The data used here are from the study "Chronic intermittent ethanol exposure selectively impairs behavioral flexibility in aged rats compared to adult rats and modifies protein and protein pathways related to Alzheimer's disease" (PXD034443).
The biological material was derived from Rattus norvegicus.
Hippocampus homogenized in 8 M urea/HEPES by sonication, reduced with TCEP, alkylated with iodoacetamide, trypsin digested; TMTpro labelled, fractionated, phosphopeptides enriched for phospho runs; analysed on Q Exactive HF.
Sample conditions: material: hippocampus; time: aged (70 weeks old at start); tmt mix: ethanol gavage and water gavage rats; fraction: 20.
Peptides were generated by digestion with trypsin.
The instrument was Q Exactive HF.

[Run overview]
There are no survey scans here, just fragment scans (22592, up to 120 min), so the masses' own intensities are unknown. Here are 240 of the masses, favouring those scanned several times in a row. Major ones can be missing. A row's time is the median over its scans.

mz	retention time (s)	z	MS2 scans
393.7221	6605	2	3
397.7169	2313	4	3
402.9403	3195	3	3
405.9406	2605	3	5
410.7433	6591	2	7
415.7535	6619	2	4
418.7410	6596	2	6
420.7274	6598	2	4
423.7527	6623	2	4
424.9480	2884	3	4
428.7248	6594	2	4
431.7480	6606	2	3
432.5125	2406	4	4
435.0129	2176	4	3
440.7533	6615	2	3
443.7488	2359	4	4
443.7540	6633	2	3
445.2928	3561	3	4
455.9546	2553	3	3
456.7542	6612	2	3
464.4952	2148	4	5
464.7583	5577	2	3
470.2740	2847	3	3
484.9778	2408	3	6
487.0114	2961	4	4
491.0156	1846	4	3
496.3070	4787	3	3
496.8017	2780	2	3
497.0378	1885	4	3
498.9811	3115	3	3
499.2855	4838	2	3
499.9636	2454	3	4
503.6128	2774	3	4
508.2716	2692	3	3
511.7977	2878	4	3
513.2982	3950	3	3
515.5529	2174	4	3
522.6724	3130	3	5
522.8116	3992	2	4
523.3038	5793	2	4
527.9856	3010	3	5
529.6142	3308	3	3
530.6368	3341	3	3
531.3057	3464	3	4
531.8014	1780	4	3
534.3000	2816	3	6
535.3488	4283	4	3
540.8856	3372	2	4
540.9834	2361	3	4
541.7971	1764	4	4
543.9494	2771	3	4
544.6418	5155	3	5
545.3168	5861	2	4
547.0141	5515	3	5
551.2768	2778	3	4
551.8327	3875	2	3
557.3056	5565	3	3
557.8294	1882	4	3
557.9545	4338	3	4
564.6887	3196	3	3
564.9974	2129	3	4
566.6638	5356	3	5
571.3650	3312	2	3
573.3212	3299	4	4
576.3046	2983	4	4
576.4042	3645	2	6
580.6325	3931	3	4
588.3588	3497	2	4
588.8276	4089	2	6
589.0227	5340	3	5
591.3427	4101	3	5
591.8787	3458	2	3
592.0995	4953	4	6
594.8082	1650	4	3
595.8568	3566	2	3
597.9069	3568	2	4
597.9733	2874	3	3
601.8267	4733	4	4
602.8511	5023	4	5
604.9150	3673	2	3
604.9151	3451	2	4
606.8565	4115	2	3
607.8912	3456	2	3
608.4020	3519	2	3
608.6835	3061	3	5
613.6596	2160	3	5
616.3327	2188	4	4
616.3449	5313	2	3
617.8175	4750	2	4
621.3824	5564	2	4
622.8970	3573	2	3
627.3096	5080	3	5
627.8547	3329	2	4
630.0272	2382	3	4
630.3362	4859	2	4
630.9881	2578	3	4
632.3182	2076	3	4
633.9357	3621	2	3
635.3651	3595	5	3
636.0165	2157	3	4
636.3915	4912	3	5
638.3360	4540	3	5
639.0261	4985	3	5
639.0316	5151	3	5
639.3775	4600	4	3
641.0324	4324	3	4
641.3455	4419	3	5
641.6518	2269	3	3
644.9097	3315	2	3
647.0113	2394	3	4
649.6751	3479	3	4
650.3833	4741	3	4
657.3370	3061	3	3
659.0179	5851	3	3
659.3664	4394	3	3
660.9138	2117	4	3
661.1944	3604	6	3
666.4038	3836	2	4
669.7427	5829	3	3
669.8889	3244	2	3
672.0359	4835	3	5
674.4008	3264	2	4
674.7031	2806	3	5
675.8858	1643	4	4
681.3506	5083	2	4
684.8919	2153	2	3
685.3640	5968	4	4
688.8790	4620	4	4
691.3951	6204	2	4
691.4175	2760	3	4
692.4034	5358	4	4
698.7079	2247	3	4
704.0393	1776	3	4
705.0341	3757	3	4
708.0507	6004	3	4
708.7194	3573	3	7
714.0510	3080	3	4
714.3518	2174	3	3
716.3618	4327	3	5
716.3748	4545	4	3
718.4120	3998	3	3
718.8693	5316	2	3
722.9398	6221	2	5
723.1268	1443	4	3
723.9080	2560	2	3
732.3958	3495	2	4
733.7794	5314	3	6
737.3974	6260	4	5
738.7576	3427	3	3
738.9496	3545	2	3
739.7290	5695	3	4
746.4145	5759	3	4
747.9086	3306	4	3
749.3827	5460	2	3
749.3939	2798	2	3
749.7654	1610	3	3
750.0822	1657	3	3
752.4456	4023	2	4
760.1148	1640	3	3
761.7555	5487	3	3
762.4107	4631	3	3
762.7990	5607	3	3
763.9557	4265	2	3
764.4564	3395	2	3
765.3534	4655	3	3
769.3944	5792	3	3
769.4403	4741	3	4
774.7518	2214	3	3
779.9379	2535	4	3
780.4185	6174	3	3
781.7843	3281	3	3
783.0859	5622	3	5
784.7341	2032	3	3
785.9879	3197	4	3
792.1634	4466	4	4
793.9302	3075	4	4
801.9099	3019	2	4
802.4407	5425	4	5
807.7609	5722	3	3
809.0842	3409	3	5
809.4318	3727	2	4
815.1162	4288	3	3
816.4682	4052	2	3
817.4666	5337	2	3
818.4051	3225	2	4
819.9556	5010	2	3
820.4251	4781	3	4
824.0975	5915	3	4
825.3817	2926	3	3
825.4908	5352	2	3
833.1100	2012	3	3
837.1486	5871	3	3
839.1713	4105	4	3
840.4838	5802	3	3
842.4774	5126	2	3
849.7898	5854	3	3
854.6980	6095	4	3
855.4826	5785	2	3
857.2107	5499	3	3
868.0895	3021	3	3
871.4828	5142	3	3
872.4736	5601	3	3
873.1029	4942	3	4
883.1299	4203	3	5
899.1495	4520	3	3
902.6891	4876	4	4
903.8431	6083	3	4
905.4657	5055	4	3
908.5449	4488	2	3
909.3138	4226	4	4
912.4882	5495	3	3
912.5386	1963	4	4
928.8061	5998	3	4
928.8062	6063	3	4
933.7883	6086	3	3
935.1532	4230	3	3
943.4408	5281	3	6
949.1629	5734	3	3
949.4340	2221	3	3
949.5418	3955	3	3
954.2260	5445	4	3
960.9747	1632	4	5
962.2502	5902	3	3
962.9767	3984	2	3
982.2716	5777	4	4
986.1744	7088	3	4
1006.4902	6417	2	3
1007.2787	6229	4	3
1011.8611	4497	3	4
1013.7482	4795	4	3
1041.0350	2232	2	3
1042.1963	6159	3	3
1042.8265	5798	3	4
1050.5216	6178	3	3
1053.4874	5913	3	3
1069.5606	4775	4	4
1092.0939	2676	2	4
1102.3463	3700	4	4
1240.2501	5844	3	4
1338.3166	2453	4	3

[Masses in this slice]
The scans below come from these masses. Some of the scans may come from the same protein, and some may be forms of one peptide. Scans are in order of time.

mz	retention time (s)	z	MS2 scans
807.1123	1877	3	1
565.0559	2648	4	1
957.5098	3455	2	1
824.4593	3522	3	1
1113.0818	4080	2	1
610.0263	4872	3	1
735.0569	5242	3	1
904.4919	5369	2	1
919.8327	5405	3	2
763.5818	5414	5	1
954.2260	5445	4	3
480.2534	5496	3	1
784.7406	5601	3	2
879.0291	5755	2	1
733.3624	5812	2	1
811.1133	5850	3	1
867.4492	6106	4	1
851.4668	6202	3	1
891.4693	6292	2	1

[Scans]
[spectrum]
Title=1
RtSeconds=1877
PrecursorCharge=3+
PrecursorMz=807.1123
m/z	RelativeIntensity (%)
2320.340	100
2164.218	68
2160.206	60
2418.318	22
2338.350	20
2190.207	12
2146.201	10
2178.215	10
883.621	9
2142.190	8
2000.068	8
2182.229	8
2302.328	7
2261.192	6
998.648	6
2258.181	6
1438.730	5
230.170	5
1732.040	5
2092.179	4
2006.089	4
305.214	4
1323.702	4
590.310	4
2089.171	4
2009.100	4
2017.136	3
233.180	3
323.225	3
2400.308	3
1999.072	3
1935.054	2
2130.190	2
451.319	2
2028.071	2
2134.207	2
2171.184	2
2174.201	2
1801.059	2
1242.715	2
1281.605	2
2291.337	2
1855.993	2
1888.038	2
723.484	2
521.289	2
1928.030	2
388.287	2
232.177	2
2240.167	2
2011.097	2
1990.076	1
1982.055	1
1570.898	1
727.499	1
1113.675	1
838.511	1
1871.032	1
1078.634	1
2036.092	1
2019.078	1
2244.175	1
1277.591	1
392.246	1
Best candidate: no peptide assigned

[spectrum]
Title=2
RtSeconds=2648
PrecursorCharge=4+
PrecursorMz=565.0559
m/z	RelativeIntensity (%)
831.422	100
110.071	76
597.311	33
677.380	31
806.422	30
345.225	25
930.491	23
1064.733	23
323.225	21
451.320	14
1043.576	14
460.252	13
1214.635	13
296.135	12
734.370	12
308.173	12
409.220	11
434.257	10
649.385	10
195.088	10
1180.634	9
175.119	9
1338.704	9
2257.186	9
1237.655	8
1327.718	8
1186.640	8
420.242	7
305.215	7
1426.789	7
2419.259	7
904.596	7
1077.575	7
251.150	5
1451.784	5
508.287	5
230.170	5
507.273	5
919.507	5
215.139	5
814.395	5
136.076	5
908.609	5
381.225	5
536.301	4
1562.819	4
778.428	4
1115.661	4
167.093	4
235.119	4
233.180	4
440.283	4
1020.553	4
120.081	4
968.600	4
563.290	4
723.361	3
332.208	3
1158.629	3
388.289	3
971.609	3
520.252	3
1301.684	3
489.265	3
Best candidate: [+304.2071]-DSGIELTGHLVPHHDGLR (99%)
Source protein: Cadherin EGF LAG seven-pass G-type receptor 2 (Celsr2, A6HV01)
Fragment ions: {"y1": 175.119, "y3": 345.225, "y4": 460.252, "y5": 597.311, "y6": 734.370, "y7": 831.422, "y8": 930.491, "y9": 1043.576, "y10": 1180.634, "y11": 1237.655, "y12": 1338.704, "y13": 1451.784, "b1": 420.242, "b2": 507.273, "b4": 677.380, "b5": 806.422, "b6": 919.507, "b7": 1020.553, "b8": 1077.575, "b9": 1214.635, "b10": 1327.718, "b11": 1426.789, "y7-NH3": 814.395, "y14-H2O": 1562.819, "b2-H2O": 489.265, "a3": 536.301, "a4": 649.385, "a5": 778.428, "a9": 1186.640, "int. GH-CO": 167.093, "int. GH": 195.088, "int. LT": 215.139, "int. PH": 235.119, "int. HL": 251.150, "int. TGH": 296.135, "int. GHL": 308.173, "int. LTGH": 409.220, "H immonium": 110.071, "whole tag": 305.215}

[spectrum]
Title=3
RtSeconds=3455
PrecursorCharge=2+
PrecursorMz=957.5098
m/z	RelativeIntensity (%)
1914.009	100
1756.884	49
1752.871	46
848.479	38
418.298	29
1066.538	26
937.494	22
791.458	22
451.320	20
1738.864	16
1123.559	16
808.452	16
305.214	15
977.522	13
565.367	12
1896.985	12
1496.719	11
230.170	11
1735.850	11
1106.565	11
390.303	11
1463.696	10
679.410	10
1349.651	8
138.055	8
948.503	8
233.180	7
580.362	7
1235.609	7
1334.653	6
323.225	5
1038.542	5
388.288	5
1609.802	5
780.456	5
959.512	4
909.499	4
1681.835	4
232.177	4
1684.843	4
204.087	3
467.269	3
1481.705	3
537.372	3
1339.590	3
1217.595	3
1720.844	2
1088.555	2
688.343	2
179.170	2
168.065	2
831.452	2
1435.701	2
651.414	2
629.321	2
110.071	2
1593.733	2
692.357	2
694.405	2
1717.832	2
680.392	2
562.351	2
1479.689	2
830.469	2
Best candidate: [+304.2071]-LFNEEEGPNEK[+304.2071] (99%)
Source protein: 17S U2 SnRNP complex component HTATSF1 (Htatsf1, A6KSQ2)
Fragment ions: {"y1": 451.320, "y2": 580.362, "y3": 694.405, "y4": 791.458, "y5": 848.479, "y6": 977.522, "y7": 1106.565, "y8": 1235.609, "y9": 1349.651, "y10": 1496.719, "b1": 418.298, "b2": 565.367, "b3": 679.410, "b4": 808.452, "b5": 937.494, "b6": 1066.538, "b7": 1123.559, "b9": 1334.653, "b10": 1463.696, "y2-H2O": 562.351, "y5-H2O": 830.469, "y5-NH3": 831.452, "y6-H2O": 959.512, "y7-H2O": 1088.555, "y8-H2O": 1217.595, "y10-NH3": 1479.689, "a1": 390.303, "a2": 537.372, "a3": 651.414, "a4": 780.456, "a5": 909.499, "a6": 1038.542, "a10": 1435.701, "precursor-H2O++": 948.503, "precursor": 1914.009, "whole tag": 305.214}

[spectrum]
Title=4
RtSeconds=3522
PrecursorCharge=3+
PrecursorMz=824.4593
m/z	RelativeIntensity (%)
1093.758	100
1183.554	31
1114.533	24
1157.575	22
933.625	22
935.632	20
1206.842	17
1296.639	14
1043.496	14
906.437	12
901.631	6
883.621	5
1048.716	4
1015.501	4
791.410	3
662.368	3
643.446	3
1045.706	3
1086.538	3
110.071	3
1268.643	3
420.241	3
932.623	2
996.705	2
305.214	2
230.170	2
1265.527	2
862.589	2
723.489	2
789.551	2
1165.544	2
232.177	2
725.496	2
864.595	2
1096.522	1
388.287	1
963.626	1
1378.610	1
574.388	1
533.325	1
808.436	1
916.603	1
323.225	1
Best candidate: [+304.2071]-DLEEDHAC[+47.9847]IPIK[+304.2071]K[+304.2071] (90%)
Source protein: Elongation factor 2 (Eef2, P05197)
Fragment ions: {"y2": 883.621, "y3": 996.705, "y4": 1093.758, "y5": 1206.842, "b1": 420.241, "b2": 533.325, "b3": 662.368, "b4": 791.410, "b5": 906.437, "b6": 1043.496, "b7": 1114.533, "b8": 1265.527, "b9": 1378.610, "b7-H2O": 1096.522, "a6": 1015.501, "a7": 1086.538, "int. PIK[+304.2071]": 643.446, "H immonium": 110.071, "whole tag": 305.214}

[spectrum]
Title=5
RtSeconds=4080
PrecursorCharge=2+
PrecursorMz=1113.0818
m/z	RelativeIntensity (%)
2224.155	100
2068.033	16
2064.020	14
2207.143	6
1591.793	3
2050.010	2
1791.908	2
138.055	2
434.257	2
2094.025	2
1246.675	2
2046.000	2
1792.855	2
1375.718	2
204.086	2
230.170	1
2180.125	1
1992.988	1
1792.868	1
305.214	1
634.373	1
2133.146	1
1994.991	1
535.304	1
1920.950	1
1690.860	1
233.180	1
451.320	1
Best candidate: [+304.2071]-ETVSEESNVLC[+57.0215]LSK[+304.2071] plus a sodium ion in place of a proton (+21.982 Da), site not determined (40%)
Source protein: Elongation factor 2 (Eef2, P05197), if the peptide is right
Fragment ions: {"y1": 451.320, "y9": 1375.718, "y11": 1591.793, "y12": 1690.860, "y13": 1791.908, "b1": 434.257, "b2": 535.304, "b3": 634.373, "whole tag": 305.214}

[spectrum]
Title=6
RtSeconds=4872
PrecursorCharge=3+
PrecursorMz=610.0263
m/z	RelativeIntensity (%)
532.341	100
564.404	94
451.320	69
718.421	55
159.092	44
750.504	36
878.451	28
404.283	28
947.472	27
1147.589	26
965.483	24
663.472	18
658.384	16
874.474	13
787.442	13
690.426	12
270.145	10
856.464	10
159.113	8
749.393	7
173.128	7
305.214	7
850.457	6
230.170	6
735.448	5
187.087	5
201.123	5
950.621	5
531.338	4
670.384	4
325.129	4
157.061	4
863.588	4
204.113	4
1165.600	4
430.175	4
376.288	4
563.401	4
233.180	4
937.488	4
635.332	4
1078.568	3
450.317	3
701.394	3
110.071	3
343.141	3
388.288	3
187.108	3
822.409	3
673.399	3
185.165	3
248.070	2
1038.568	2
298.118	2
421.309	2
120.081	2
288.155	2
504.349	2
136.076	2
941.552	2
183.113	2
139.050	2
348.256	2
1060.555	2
Best candidate: [+304.2071]-VQWC[+57.0215]SLSVIK[+304.2071] (99%)
Source protein: Unconventional myosin-VI (Myo6, A0A8I6ACM8)
Fragment ions: {"y1": 451.320, "y2": 564.404, "y3": 663.472, "y4": 750.504, "y5": 863.588, "y6": 950.621, "b1": 404.283, "b2": 532.341, "b3": 718.421, "b4": 878.451, "b5": 965.483, "b6": 1078.568, "b7": 1165.600, "b3-NH3": 701.394, "b5-H2O": 947.472, "b6-H2O": 1060.555, "b7-H2O": 1147.589, "a1": 376.288, "a2": 504.349, "a3": 690.426, "a4": 850.457, "a5": 937.488, "int. SV-CO": 159.113, "int. SL-CO": 173.128, "int. SL-H2O": 183.113, "int. SV": 187.108, "int. SL": 201.123, "int. C[+57.0215]S": 248.070, "int. SLS-H2O": 270.145, "int. SLS": 288.155, "W immonium": 159.092, "whole tag": 305.214}

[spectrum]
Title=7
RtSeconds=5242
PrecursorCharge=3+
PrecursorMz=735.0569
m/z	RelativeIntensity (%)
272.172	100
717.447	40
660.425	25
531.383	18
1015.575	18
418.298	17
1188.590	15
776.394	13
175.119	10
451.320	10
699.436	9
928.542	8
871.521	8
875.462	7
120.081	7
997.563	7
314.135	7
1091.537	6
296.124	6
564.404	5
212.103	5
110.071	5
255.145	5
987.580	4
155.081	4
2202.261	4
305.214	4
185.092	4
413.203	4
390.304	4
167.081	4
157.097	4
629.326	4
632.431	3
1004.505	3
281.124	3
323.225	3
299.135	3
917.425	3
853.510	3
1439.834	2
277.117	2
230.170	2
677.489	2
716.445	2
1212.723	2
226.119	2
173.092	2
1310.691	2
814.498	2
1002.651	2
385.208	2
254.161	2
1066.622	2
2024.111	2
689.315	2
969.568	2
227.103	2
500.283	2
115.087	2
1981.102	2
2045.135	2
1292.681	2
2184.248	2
Best candidate: [+304.2071]-LLEGPGGSPSEVFEIDPR (99%)
Source protein: Cadherin EGF LAG seven-pass G-type receptor 2 (Celsr2, A6HV01)
Fragment ions: {"y1": 175.119, "y2": 272.172, "y4": 500.283, "y5": 629.326, "y6": 776.394, "y7": 875.462, "y8": 1004.505, "y9": 1091.537, "y10": 1188.590, "b1": 418.298, "b2": 531.383, "b3": 660.425, "b4": 717.447, "b5": 814.498, "b6": 871.521, "b7": 928.542, "b8": 1015.575, "y2-H2O": 254.161, "y2-NH3": 255.145, "b4-H2O": 699.436, "b6-H2O": 853.510, "b8-H2O": 997.563, "b11-H2O": 1310.691, "a1": 390.304, "a3": 632.431, "a8": 987.580, "int. GP": 155.081, "int. SP-CO": 157.097, "int. SP-H2O": 167.081, "int. SP": 185.092, "int. GPG": 212.103, "int. FE": 277.117, "int. PSE-H2O": 296.124, "int. PGGS": 299.135, "int. PSE": 314.135, "int. PSEV": 413.203, "int. PSEVFE": 689.315, "F immonium": 120.081, "whole tag": 305.214}

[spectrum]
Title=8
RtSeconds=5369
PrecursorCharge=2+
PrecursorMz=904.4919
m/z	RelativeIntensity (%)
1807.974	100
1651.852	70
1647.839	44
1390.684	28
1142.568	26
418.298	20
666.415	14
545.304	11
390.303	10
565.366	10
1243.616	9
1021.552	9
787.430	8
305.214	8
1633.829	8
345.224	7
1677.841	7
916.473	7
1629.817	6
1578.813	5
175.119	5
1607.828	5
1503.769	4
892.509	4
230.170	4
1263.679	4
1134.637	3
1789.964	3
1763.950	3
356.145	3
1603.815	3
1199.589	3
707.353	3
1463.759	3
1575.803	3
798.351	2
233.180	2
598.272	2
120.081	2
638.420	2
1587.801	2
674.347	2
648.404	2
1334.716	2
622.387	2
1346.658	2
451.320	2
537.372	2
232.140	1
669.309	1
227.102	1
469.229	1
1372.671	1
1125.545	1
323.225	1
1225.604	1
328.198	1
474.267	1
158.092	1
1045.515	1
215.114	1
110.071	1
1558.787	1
Best candidate: [+304.2071]-IFTPEELEAEIGR (99%)
Source protein: Heat shock 70 kDa protein 13 (Hspa13, O35162)
Fragment ions: {"y1": 175.119, "y2": 232.140, "y3": 345.224, "y4": 474.267, "y5": 545.304, "y6": 674.347, "y7": 787.430, "y8": 916.473, "y9": 1045.515, "y10": 1142.568, "y11": 1243.616, "y12": 1390.684, "b1": 418.298, "b2": 565.366, "b3": 666.415, "b5": 892.509, "b6": 1021.552, "b7": 1134.637, "b8": 1263.679, "b9": 1334.716, "b10": 1463.759, "y1-NH3": 158.092, "y2-NH3": 215.114, "y3-NH3": 328.198, "y10-NH3": 1125.545, "y11-H2O": 1225.604, "y12-H2O": 1372.671, "b3-H2O": 648.404, "a1": 390.303, "a2": 537.372, "a3": 638.420, "precursor": 1807.974, "int. PEE": 356.145, "int. PEEL": 469.229, "int. PEELE": 598.272, "int. PEELEA": 669.309, "F immonium": 120.081, "whole tag": 305.214}

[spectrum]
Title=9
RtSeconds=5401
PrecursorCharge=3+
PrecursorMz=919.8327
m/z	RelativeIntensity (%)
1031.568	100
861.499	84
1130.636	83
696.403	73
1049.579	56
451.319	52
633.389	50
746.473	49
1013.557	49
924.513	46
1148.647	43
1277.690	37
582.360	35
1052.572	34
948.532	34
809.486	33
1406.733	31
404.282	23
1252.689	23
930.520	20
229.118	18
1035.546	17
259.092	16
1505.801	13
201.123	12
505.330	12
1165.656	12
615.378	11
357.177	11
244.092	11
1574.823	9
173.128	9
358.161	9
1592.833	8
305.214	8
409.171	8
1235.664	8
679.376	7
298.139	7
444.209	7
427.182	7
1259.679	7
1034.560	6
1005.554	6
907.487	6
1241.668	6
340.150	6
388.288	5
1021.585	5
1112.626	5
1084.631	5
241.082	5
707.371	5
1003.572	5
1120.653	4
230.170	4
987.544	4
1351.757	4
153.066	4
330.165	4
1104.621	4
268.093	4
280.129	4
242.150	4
Best candidate: [+304.2071]-VTQLDSTVEEVSLQDINMK[+304.2071] (99%)
Source protein: Wiskott-Aldrich syndrome protein family member (Wasf3, M0R7F3)
Fragment ions: {"y1": 451.319, "y2": 582.360, "y3": 696.403, "y4": 809.486, "y5": 924.513, "y6": 1052.572, "y7": 1165.656, "y8": 1252.689, "y9": 1351.757, "b1": 404.282, "b2": 505.330, "b3": 633.389, "b4": 746.473, "b5": 861.499, "b6": 948.532, "b7": 1049.579, "b8": 1148.647, "b9": 1277.690, "b10": 1406.733, "b11": 1505.801, "b12": 1592.833, "y3-NH3": 679.376, "y5-NH3": 907.487, "y6-H2O": 1034.560, "y6-NH3": 1035.546, "y8-NH3": 1235.664, "b3-H2O": 615.378, "b6-H2O": 930.520, "b7-H2O": 1031.568, "b8-H2O": 1130.636, "b9-H2O": 1259.679, "b12-H2O": 1574.823, "a7": 1021.585, "a8": 1120.653, "int. TV-CO": 173.128, "int. TV": 201.123, "int. LD": 229.118, "int. EE-H2O": 241.082, "int. QL": 242.150, "int. QD": 244.092, "int. EE": 259.092, "int. TVE": 330.165, "int. VEE-H2O": 340.150, "int. QLD": 357.177, "int. VEE": 358.161, "int. QLDS": 444.209, "whole tag": 305.214}

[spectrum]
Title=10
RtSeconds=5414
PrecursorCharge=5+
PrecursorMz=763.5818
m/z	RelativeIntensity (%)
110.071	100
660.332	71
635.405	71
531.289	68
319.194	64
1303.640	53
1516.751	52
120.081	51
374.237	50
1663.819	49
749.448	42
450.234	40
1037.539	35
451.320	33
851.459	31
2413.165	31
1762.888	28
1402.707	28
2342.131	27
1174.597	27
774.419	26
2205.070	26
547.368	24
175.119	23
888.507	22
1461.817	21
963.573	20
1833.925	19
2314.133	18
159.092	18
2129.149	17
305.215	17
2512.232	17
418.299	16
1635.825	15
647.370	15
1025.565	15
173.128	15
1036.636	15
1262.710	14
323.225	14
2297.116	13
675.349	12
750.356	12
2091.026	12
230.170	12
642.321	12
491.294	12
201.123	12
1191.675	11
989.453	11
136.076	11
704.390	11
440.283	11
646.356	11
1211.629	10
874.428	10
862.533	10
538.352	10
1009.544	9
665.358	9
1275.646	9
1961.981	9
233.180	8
Best candidate: [+304.2071]-LNDGFWHEVNFVAQENHAVISIDDVEGAEVR (99%)
Source protein: Contactin-associated protein 1 (Cntnap1, P97846)
Fragment ions: {"y1": 175.119, "y5": 531.289, "y6": 660.332, "y8": 874.428, "y9": 989.453, "b1": 418.299, "b3": 647.370, "b4": 704.390, "b5": 851.459, "b6": 1037.539, "b7": 1174.597, "b8": 1303.640, "b9": 1402.707, "b10": 1516.751, "b11": 1663.819, "b12": 1762.888, "b13": 1833.925, "b14": 1961.981, "b15": 2091.026, "b16": 2205.070, "b17": 2342.131, "b18": 2413.165, "b19": 2512.232, "y6-H2O": 642.321, "a6": 1009.544, "a8": 1275.646, "a11": 1635.825, "a17": 2314.133, "int. IS-CO": 173.128, "int. IS": 201.123, "H immonium": 110.071, "F immonium": 120.081, "W immonium": 159.092, "whole tag": 305.215}

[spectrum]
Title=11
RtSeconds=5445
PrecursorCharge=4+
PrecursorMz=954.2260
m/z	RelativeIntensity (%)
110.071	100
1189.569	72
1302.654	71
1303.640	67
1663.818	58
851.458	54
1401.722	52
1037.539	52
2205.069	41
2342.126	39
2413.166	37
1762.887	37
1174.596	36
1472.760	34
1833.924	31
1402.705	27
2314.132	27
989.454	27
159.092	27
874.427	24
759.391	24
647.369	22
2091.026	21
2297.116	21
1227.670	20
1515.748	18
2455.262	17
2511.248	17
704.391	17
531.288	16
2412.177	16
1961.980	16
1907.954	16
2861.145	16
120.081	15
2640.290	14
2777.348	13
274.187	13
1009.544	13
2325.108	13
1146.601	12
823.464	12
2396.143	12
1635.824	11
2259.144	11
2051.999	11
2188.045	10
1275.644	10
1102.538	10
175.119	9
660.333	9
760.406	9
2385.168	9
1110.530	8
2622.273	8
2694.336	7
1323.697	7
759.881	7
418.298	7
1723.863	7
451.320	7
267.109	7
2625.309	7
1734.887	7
The same neutral mass as scan 10, in a different charge state. Recurring here: that scan's b16, b17, b18, y1, y5, y6, y8 and y9.
Best candidate: [+304.2071]-LNDGFWHEVNFVAQENHAVISIDDVEGAEVR (99%)
Source protein: Contactin-associated protein 1 (Cntnap1, P97846)
Fragment ions: {"y1": 175.119, "y2": 274.187, "y5": 531.288, "y6": 660.333, "y8": 874.427, "y9": 989.454, "y10": 1102.538, "y11": 1189.569, "y12": 1302.654, "y13": 1401.722, "y14": 1472.760, "y16": 1723.863, "y19": 2051.999, "y22": 2412.177, "y23": 2511.248, "y24": 2640.290, "y25": 2777.348, "b1": 418.298, "b3": 647.369, "b4": 704.391, "b5": 851.458, "b6": 1037.539, "b7": 1174.596, "b8": 1303.640, "b9": 1402.705, "b11": 1663.818, "b12": 1762.887, "b13": 1833.924, "b14": 1961.980, "b15": 2091.026, "b16": 2205.069, "b17": 2342.126, "b18": 2413.166, "b20": 2625.309, "y24-H2O": 2622.273, "b16-NH3": 2188.045, "b17-NH3": 2325.108, "b18-NH3": 2396.143, "b21-H2O": 2694.336, "a5": 823.464, "a6": 1009.544, "a7": 1146.601, "a8": 1275.644, "a11": 1635.824, "a12": 1734.887, "a17": 2314.132, "a18": 2385.168, "int. HE": 267.109, "H immonium": 110.071, "F immonium": 120.081, "W immonium": 159.092}

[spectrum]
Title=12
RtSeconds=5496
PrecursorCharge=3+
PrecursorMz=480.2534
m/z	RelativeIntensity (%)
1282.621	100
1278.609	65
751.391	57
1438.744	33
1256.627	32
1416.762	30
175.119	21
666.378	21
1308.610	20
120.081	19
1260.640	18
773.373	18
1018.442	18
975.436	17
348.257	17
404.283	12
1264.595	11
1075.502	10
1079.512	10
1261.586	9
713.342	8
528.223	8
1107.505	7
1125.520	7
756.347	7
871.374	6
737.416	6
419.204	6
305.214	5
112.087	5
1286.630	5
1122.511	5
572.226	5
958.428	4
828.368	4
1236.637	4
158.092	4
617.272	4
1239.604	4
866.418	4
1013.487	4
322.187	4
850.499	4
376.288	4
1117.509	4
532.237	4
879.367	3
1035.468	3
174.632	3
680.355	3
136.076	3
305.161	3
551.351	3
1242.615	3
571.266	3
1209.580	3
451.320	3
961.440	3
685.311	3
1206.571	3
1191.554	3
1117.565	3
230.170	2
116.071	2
Best candidate: unassigned

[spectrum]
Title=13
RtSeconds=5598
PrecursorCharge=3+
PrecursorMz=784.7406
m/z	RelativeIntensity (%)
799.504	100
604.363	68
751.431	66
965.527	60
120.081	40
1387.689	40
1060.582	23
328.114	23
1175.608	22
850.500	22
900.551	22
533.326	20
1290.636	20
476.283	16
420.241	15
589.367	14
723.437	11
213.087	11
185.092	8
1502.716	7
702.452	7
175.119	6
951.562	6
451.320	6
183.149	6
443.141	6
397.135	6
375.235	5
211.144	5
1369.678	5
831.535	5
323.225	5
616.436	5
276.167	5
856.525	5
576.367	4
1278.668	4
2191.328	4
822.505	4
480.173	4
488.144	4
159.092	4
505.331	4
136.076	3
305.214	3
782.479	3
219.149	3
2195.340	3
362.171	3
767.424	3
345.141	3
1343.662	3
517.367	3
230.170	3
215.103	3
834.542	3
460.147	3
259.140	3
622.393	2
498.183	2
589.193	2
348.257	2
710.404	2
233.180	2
Best candidate: [+304.2071]-DLAFVDPDDC[+57.0215]TPLLTVTR (99%)
Source protein: Metal transporter (Cnnm1, A0A8I6G7K3)
Fragment ions: {"y1": 175.119, "y2": 276.167, "y3": 375.235, "y4": 476.283, "y5": 589.367, "y6": 702.452, "y7": 799.504, "y8": 900.551, "y9": 1060.582, "y10": 1175.608, "y11": 1290.636, "y12": 1387.689, "y13": 1502.716, "b1": 420.241, "b2": 533.326, "b3": 604.363, "b4": 751.431, "b5": 850.500, "b6": 965.527, "y2-NH3": 259.140, "y7-NH3": 782.479, "y12-H2O": 1369.678, "a2": 505.331, "a3": 576.367, "a4": 723.437, "a5": 822.505, "int. PL-CO": 183.149, "int. DP-CO": 185.092, "int. PL": 211.144, "int. DP": 213.087, "int. VD": 215.103, "int. DPD": 328.114, "int. FVD": 362.171, "int. DPDD": 443.141, "int. PDDC[+57.0215]": 488.144, "int. PDDC[+57.0215]T": 589.193, "F immonium": 120.081, "whole tag": 305.214}

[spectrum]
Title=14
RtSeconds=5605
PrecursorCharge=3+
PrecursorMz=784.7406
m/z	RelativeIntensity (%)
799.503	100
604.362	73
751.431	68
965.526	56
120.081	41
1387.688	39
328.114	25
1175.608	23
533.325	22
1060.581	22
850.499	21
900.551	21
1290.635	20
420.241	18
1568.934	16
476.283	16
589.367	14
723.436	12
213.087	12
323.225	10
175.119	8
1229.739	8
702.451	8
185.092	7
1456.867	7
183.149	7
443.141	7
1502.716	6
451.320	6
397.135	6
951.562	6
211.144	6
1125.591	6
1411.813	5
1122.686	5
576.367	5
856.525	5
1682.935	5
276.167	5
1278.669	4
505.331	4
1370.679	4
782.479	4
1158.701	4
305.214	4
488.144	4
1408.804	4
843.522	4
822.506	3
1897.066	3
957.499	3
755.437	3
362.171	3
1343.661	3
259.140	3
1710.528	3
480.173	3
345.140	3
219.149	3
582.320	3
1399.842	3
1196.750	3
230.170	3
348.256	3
Same precursor as scan 13 and at about the same time. Shared peaks include scan 13's y6, y7, y8, y9, y10, y11, y12 and y13.
Best candidate: [+304.2071]-DLAFVDPDDC[+57.0215]TPLLTVTR (99%)
Source protein: Metal transporter (Cnnm1, A0A8I6G7K3)
Fragment ions: {"y1": 175.119, "y2": 276.167, "y4": 476.283, "y5": 589.367, "y6": 702.451, "y7": 799.503, "y8": 900.551, "y9": 1060.581, "y10": 1175.608, "y11": 1290.635, "y12": 1387.688, "y13": 1502.716, "b1": 420.241, "b2": 533.325, "b3": 604.362, "b4": 751.431, "b5": 850.499, "b6": 965.526, "y2-NH3": 259.140, "y7-NH3": 782.479, "a2": 505.331, "a3": 576.367, "a4": 723.436, "a5": 822.506, "int. PL-CO": 183.149, "int. DP-CO": 185.092, "int. PL": 211.144, "int. DP": 213.087, "int. DPD": 328.114, "int. FVD": 362.171, "int. DPDD": 443.141, "int. PDDC[+57.0215]": 488.144, "F immonium": 120.081, "whole tag": 305.214}

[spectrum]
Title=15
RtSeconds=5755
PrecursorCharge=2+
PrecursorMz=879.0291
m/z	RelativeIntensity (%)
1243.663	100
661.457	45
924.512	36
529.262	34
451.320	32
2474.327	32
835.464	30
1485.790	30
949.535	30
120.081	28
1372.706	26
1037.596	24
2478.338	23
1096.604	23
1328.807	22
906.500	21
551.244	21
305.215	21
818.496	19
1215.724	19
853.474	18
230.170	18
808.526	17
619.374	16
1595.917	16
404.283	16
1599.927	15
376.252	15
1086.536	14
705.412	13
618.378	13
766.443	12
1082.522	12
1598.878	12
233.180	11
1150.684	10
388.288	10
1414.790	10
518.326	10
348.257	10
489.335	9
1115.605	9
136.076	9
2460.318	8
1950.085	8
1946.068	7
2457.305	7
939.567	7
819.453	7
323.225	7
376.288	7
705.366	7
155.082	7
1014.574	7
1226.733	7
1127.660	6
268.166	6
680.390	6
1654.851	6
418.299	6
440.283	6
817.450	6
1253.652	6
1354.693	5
Best candidate: [+304.2071]-ALESLMFPLK[+304.2071] (99%)
Source protein: SET binding factor 2 (Sbf2, A0A8I6A009)
Fragment ions: {"y1": 451.320, "y3": 661.457, "y4": 808.526, "y5": 939.567, "b1": 376.252, "b2": 489.335, "b3": 618.378, "b4": 705.412, "b5": 818.496, "b6": 949.535, "b7": 1096.604, "a1": 348.257, "F immonium": 120.081, "whole tag": 305.215}

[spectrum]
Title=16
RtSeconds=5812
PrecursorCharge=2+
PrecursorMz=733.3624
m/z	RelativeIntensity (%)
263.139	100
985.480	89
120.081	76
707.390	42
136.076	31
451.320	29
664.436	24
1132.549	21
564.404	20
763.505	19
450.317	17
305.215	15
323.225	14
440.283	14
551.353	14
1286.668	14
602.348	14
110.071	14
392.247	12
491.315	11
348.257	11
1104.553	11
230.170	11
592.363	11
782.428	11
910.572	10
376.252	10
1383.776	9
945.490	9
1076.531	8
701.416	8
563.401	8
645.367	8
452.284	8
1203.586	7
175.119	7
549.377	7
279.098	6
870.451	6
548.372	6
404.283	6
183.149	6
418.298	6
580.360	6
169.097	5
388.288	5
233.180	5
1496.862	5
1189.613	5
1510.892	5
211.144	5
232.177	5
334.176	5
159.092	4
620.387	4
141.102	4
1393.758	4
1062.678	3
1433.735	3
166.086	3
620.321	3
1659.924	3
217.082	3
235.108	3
Best candidate: [+304.2071]-SVTDYDFAPF (99%)
Source protein: Unconventional myosin-VI (Myo6, A0A8I6ACM8)
Fragment ions: {"y1": 166.086, "y2": 263.139, "y3": 334.176, "b1": 392.247, "b2": 491.315, "b3": 592.363, "b4": 707.390, "b5": 870.451, "b6": 985.480, "b7": 1132.549, "b8": 1203.586, "a7": 1104.553, "int. AP-CO": 141.102, "int. AP": 169.097, "int. TD": 217.082, "int. DY": 279.098, "F immonium": 120.081, "Y immonium": 136.076, "whole tag": 305.215}

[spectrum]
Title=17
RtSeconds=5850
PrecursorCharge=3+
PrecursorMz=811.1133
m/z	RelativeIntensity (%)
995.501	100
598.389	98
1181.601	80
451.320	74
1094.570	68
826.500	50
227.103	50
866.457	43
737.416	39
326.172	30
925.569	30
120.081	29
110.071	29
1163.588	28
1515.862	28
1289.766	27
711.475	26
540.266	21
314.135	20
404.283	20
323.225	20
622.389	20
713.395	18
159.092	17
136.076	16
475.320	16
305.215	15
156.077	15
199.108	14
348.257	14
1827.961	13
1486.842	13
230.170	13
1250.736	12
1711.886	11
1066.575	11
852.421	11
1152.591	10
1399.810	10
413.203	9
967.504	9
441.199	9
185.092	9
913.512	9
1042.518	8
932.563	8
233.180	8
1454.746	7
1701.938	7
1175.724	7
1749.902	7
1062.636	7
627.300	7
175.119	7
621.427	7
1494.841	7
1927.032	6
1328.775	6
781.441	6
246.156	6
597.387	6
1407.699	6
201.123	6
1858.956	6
Best candidate: [+304.2071]-VAFDEEVSPEVVDIFK[+304.2071] (99%)
Source protein: SET binding factor 2 (Sbf2, A0A8I6A009)
Fragment ions: {"y1": 451.320, "y2": 598.389, "y3": 711.475, "y4": 826.500, "y5": 925.569, "y8": 1250.736, "b1": 404.283, "b2": 475.320, "b3": 622.389, "b4": 737.416, "b5": 866.457, "b6": 995.501, "b7": 1094.570, "b8": 1181.601, "b10": 1407.699, "b8-H2O": 1163.588, "a6": 967.504, "a7": 1066.575, "int. SP": 185.092, "int. PE-CO": 199.108, "int. PE": 227.103, "int. SPE": 314.135, "int. PEV": 326.172, "int. EVSP": 413.203, "int. PEVVD": 540.266, "F immonium": 120.081, "whole tag": 305.215}

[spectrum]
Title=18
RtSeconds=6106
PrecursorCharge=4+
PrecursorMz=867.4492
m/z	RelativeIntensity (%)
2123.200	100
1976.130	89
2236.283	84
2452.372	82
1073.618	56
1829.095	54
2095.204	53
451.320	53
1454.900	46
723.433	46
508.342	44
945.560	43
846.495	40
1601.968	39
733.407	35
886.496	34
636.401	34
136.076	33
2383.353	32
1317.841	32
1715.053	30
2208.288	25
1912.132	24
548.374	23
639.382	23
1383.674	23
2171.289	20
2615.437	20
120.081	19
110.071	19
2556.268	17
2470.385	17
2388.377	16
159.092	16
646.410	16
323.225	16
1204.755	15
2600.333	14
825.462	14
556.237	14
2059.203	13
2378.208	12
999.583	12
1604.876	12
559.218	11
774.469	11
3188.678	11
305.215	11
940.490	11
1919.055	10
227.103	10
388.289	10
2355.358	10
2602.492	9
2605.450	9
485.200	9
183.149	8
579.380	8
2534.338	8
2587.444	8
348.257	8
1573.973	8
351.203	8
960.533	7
Best candidate: [+304.2071]-LEGELVQPLASVAEDEVPTNMDWMGK[+304.2071] (90%)
Source protein: Isoform L of Band 4.1-like protein 1 (Epb41l1, Q9WTP0-2) (or a close relative)
Fragment ions: {"y1": 451.320, "y2": 508.342, "y3": 639.382, "y4": 825.462, "y5": 940.490, "y9": 1383.674, "b4": 733.407, "b5": 846.495, "b6": 945.560, "b7": 1073.618, "int. PTNMD": 559.218, "W immonium": 159.092, "whole tag": 305.215}

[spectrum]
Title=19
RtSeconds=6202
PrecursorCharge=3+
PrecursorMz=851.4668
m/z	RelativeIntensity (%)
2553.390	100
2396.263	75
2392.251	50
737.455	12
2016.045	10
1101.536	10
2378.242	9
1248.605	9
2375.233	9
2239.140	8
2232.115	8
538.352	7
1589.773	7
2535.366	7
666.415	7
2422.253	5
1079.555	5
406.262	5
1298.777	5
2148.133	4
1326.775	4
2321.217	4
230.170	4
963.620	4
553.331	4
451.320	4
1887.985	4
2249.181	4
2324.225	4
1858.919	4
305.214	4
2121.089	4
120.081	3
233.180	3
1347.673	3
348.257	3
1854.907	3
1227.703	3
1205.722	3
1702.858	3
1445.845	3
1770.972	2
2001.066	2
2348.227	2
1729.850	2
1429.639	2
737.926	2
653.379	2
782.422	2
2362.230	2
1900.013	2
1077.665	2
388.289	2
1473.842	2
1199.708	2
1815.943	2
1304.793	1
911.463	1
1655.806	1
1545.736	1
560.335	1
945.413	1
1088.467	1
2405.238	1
Best candidate: no reliable match

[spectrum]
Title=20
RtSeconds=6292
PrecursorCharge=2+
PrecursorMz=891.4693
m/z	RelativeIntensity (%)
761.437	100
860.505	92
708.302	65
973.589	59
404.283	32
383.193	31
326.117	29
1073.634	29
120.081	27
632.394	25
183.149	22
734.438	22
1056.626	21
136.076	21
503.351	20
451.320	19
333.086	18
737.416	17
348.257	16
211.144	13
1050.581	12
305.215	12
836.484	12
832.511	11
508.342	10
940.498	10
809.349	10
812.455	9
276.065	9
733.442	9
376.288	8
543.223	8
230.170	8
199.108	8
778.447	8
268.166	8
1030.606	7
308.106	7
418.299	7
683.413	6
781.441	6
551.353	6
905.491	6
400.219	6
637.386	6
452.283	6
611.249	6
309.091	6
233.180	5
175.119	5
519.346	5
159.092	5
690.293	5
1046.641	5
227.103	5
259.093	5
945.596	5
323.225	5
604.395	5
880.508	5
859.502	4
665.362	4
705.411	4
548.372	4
Best candidate: [+304.2071]-VVEEVLTPLGDC[+57.0215]F (99%)
Source protein: Metal transporter (Cnnm1, A0A8I6G7K3)
Fragment ions: {"y2": 326.117, "y5": 611.249, "y6": 708.302, "y7": 809.349, "b1": 404.283, "b2": 503.351, "b3": 632.394, "b4": 761.437, "b5": 860.505, "b6": 973.589, "y2-H2O": 308.106, "y6-H2O": 690.293, "b7-H2O": 1056.626, "a1": 376.288, "a3": 604.395, "a4": 733.442, "a5": 832.511, "a6": 945.596, "int. PL-CO": 183.149, "int. TP": 199.108, "int. PL": 211.144, "int. EE": 259.093, "int. PLG": 268.166, "int. DC[+57.0215]": 276.065, "int. GDC[+57.0215]": 333.086, "int. PLGD": 383.193, "int. PLGDC[+57.0215]": 543.223, "F immonium": 120.081, "whole tag": 305.215}

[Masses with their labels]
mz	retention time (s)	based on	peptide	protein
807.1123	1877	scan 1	no label	-
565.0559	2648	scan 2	[+304.2071]-DSGIELTGHLVPHHDGLR	Celsr2
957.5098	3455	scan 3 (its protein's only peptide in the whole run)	[+304.2071]-LFNEEEGPNEK[+304.2071]	Htatsf1 (rests on one peptide)
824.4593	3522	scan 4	[+304.2071]-DLEEDHAC[+47.9847]IPIK[+304.2071]K[+304.2071]	Eef2
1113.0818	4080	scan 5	[+304.2071]-ETVSEESNVLC[+57.0215]LSK[+304.2071], carrying a sodium ion in place of a proton (+21.982 Da) at an undetermined site (only a guess)	Eef2, if the peptide is right
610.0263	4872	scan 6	[+304.2071]-VQWC[+57.0215]SLSVIK[+304.2071]	Myo6
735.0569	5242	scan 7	[+304.2071]-LLEGPGGSPSEVFEIDPR	Celsr2
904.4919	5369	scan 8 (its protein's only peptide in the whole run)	[+304.2071]-IFTPEELEAEIGR	Hspa13 (rests on one peptide)
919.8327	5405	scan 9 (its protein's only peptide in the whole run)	[+304.2071]-VTQLDSTVEEVSLQDINMK[+304.2071]	Wasf3 (rests on one peptide)
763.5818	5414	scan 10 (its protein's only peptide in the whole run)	[+304.2071]-LNDGFWHEVNFVAQENHAVISIDDVEGAEVR	Cntnap1 (rests on one peptide)
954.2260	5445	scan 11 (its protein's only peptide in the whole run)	[+304.2071]-LNDGFWHEVNFVAQENHAVISIDDVEGAEVR	Cntnap1 (rests on one peptide)
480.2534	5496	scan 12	no label	-
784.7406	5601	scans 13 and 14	[+304.2071]-DLAFVDPDDC[+57.0215]TPLLTVTR	Cnnm1
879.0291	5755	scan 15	[+304.2071]-ALESLMFPLK[+304.2071]	Sbf2
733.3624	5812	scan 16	[+304.2071]-SVTDYDFAPF	Myo6
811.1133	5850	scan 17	[+304.2071]-VAFDEEVSPEVVDIFK[+304.2071]	Sbf2
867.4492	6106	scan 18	[+304.2071]-LEGELVQPLASVAEDEVPTNMDWMGK[+304.2071]	Epb41l1 (or a close relative)
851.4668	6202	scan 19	no label	-
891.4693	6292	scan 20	[+304.2071]-VVEEVLTPLGDC[+57.0215]F	Cnnm1

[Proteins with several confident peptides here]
- Scans 2 and 7: 2 peptides of Cadherin EGF LAG seven-pass G-type receptor 2 (Celsr2, A6HV01). These scans cover residues 74-91 and 328-345 of its 2919 residues.
- Scans 6 and 16: 2 peptides of Unconventional myosin-VI (Myo6, A0A8I6ACM8). These scans cover residues 796-805 and 1142-1151 of its 1294 residues.
- Scans 13, 14 and 20: 2 peptides of Metal transporter (Cnnm1, A0A8I6G7K3). These scans cover residues 428-440 and 483-500 of its 970 residues.
- Scans 15 and 17: 2 peptides of SET binding factor 2 (Sbf2, A0A8I6A009). These scans cover residues 239-248 and 980-995 of its 1904 residues.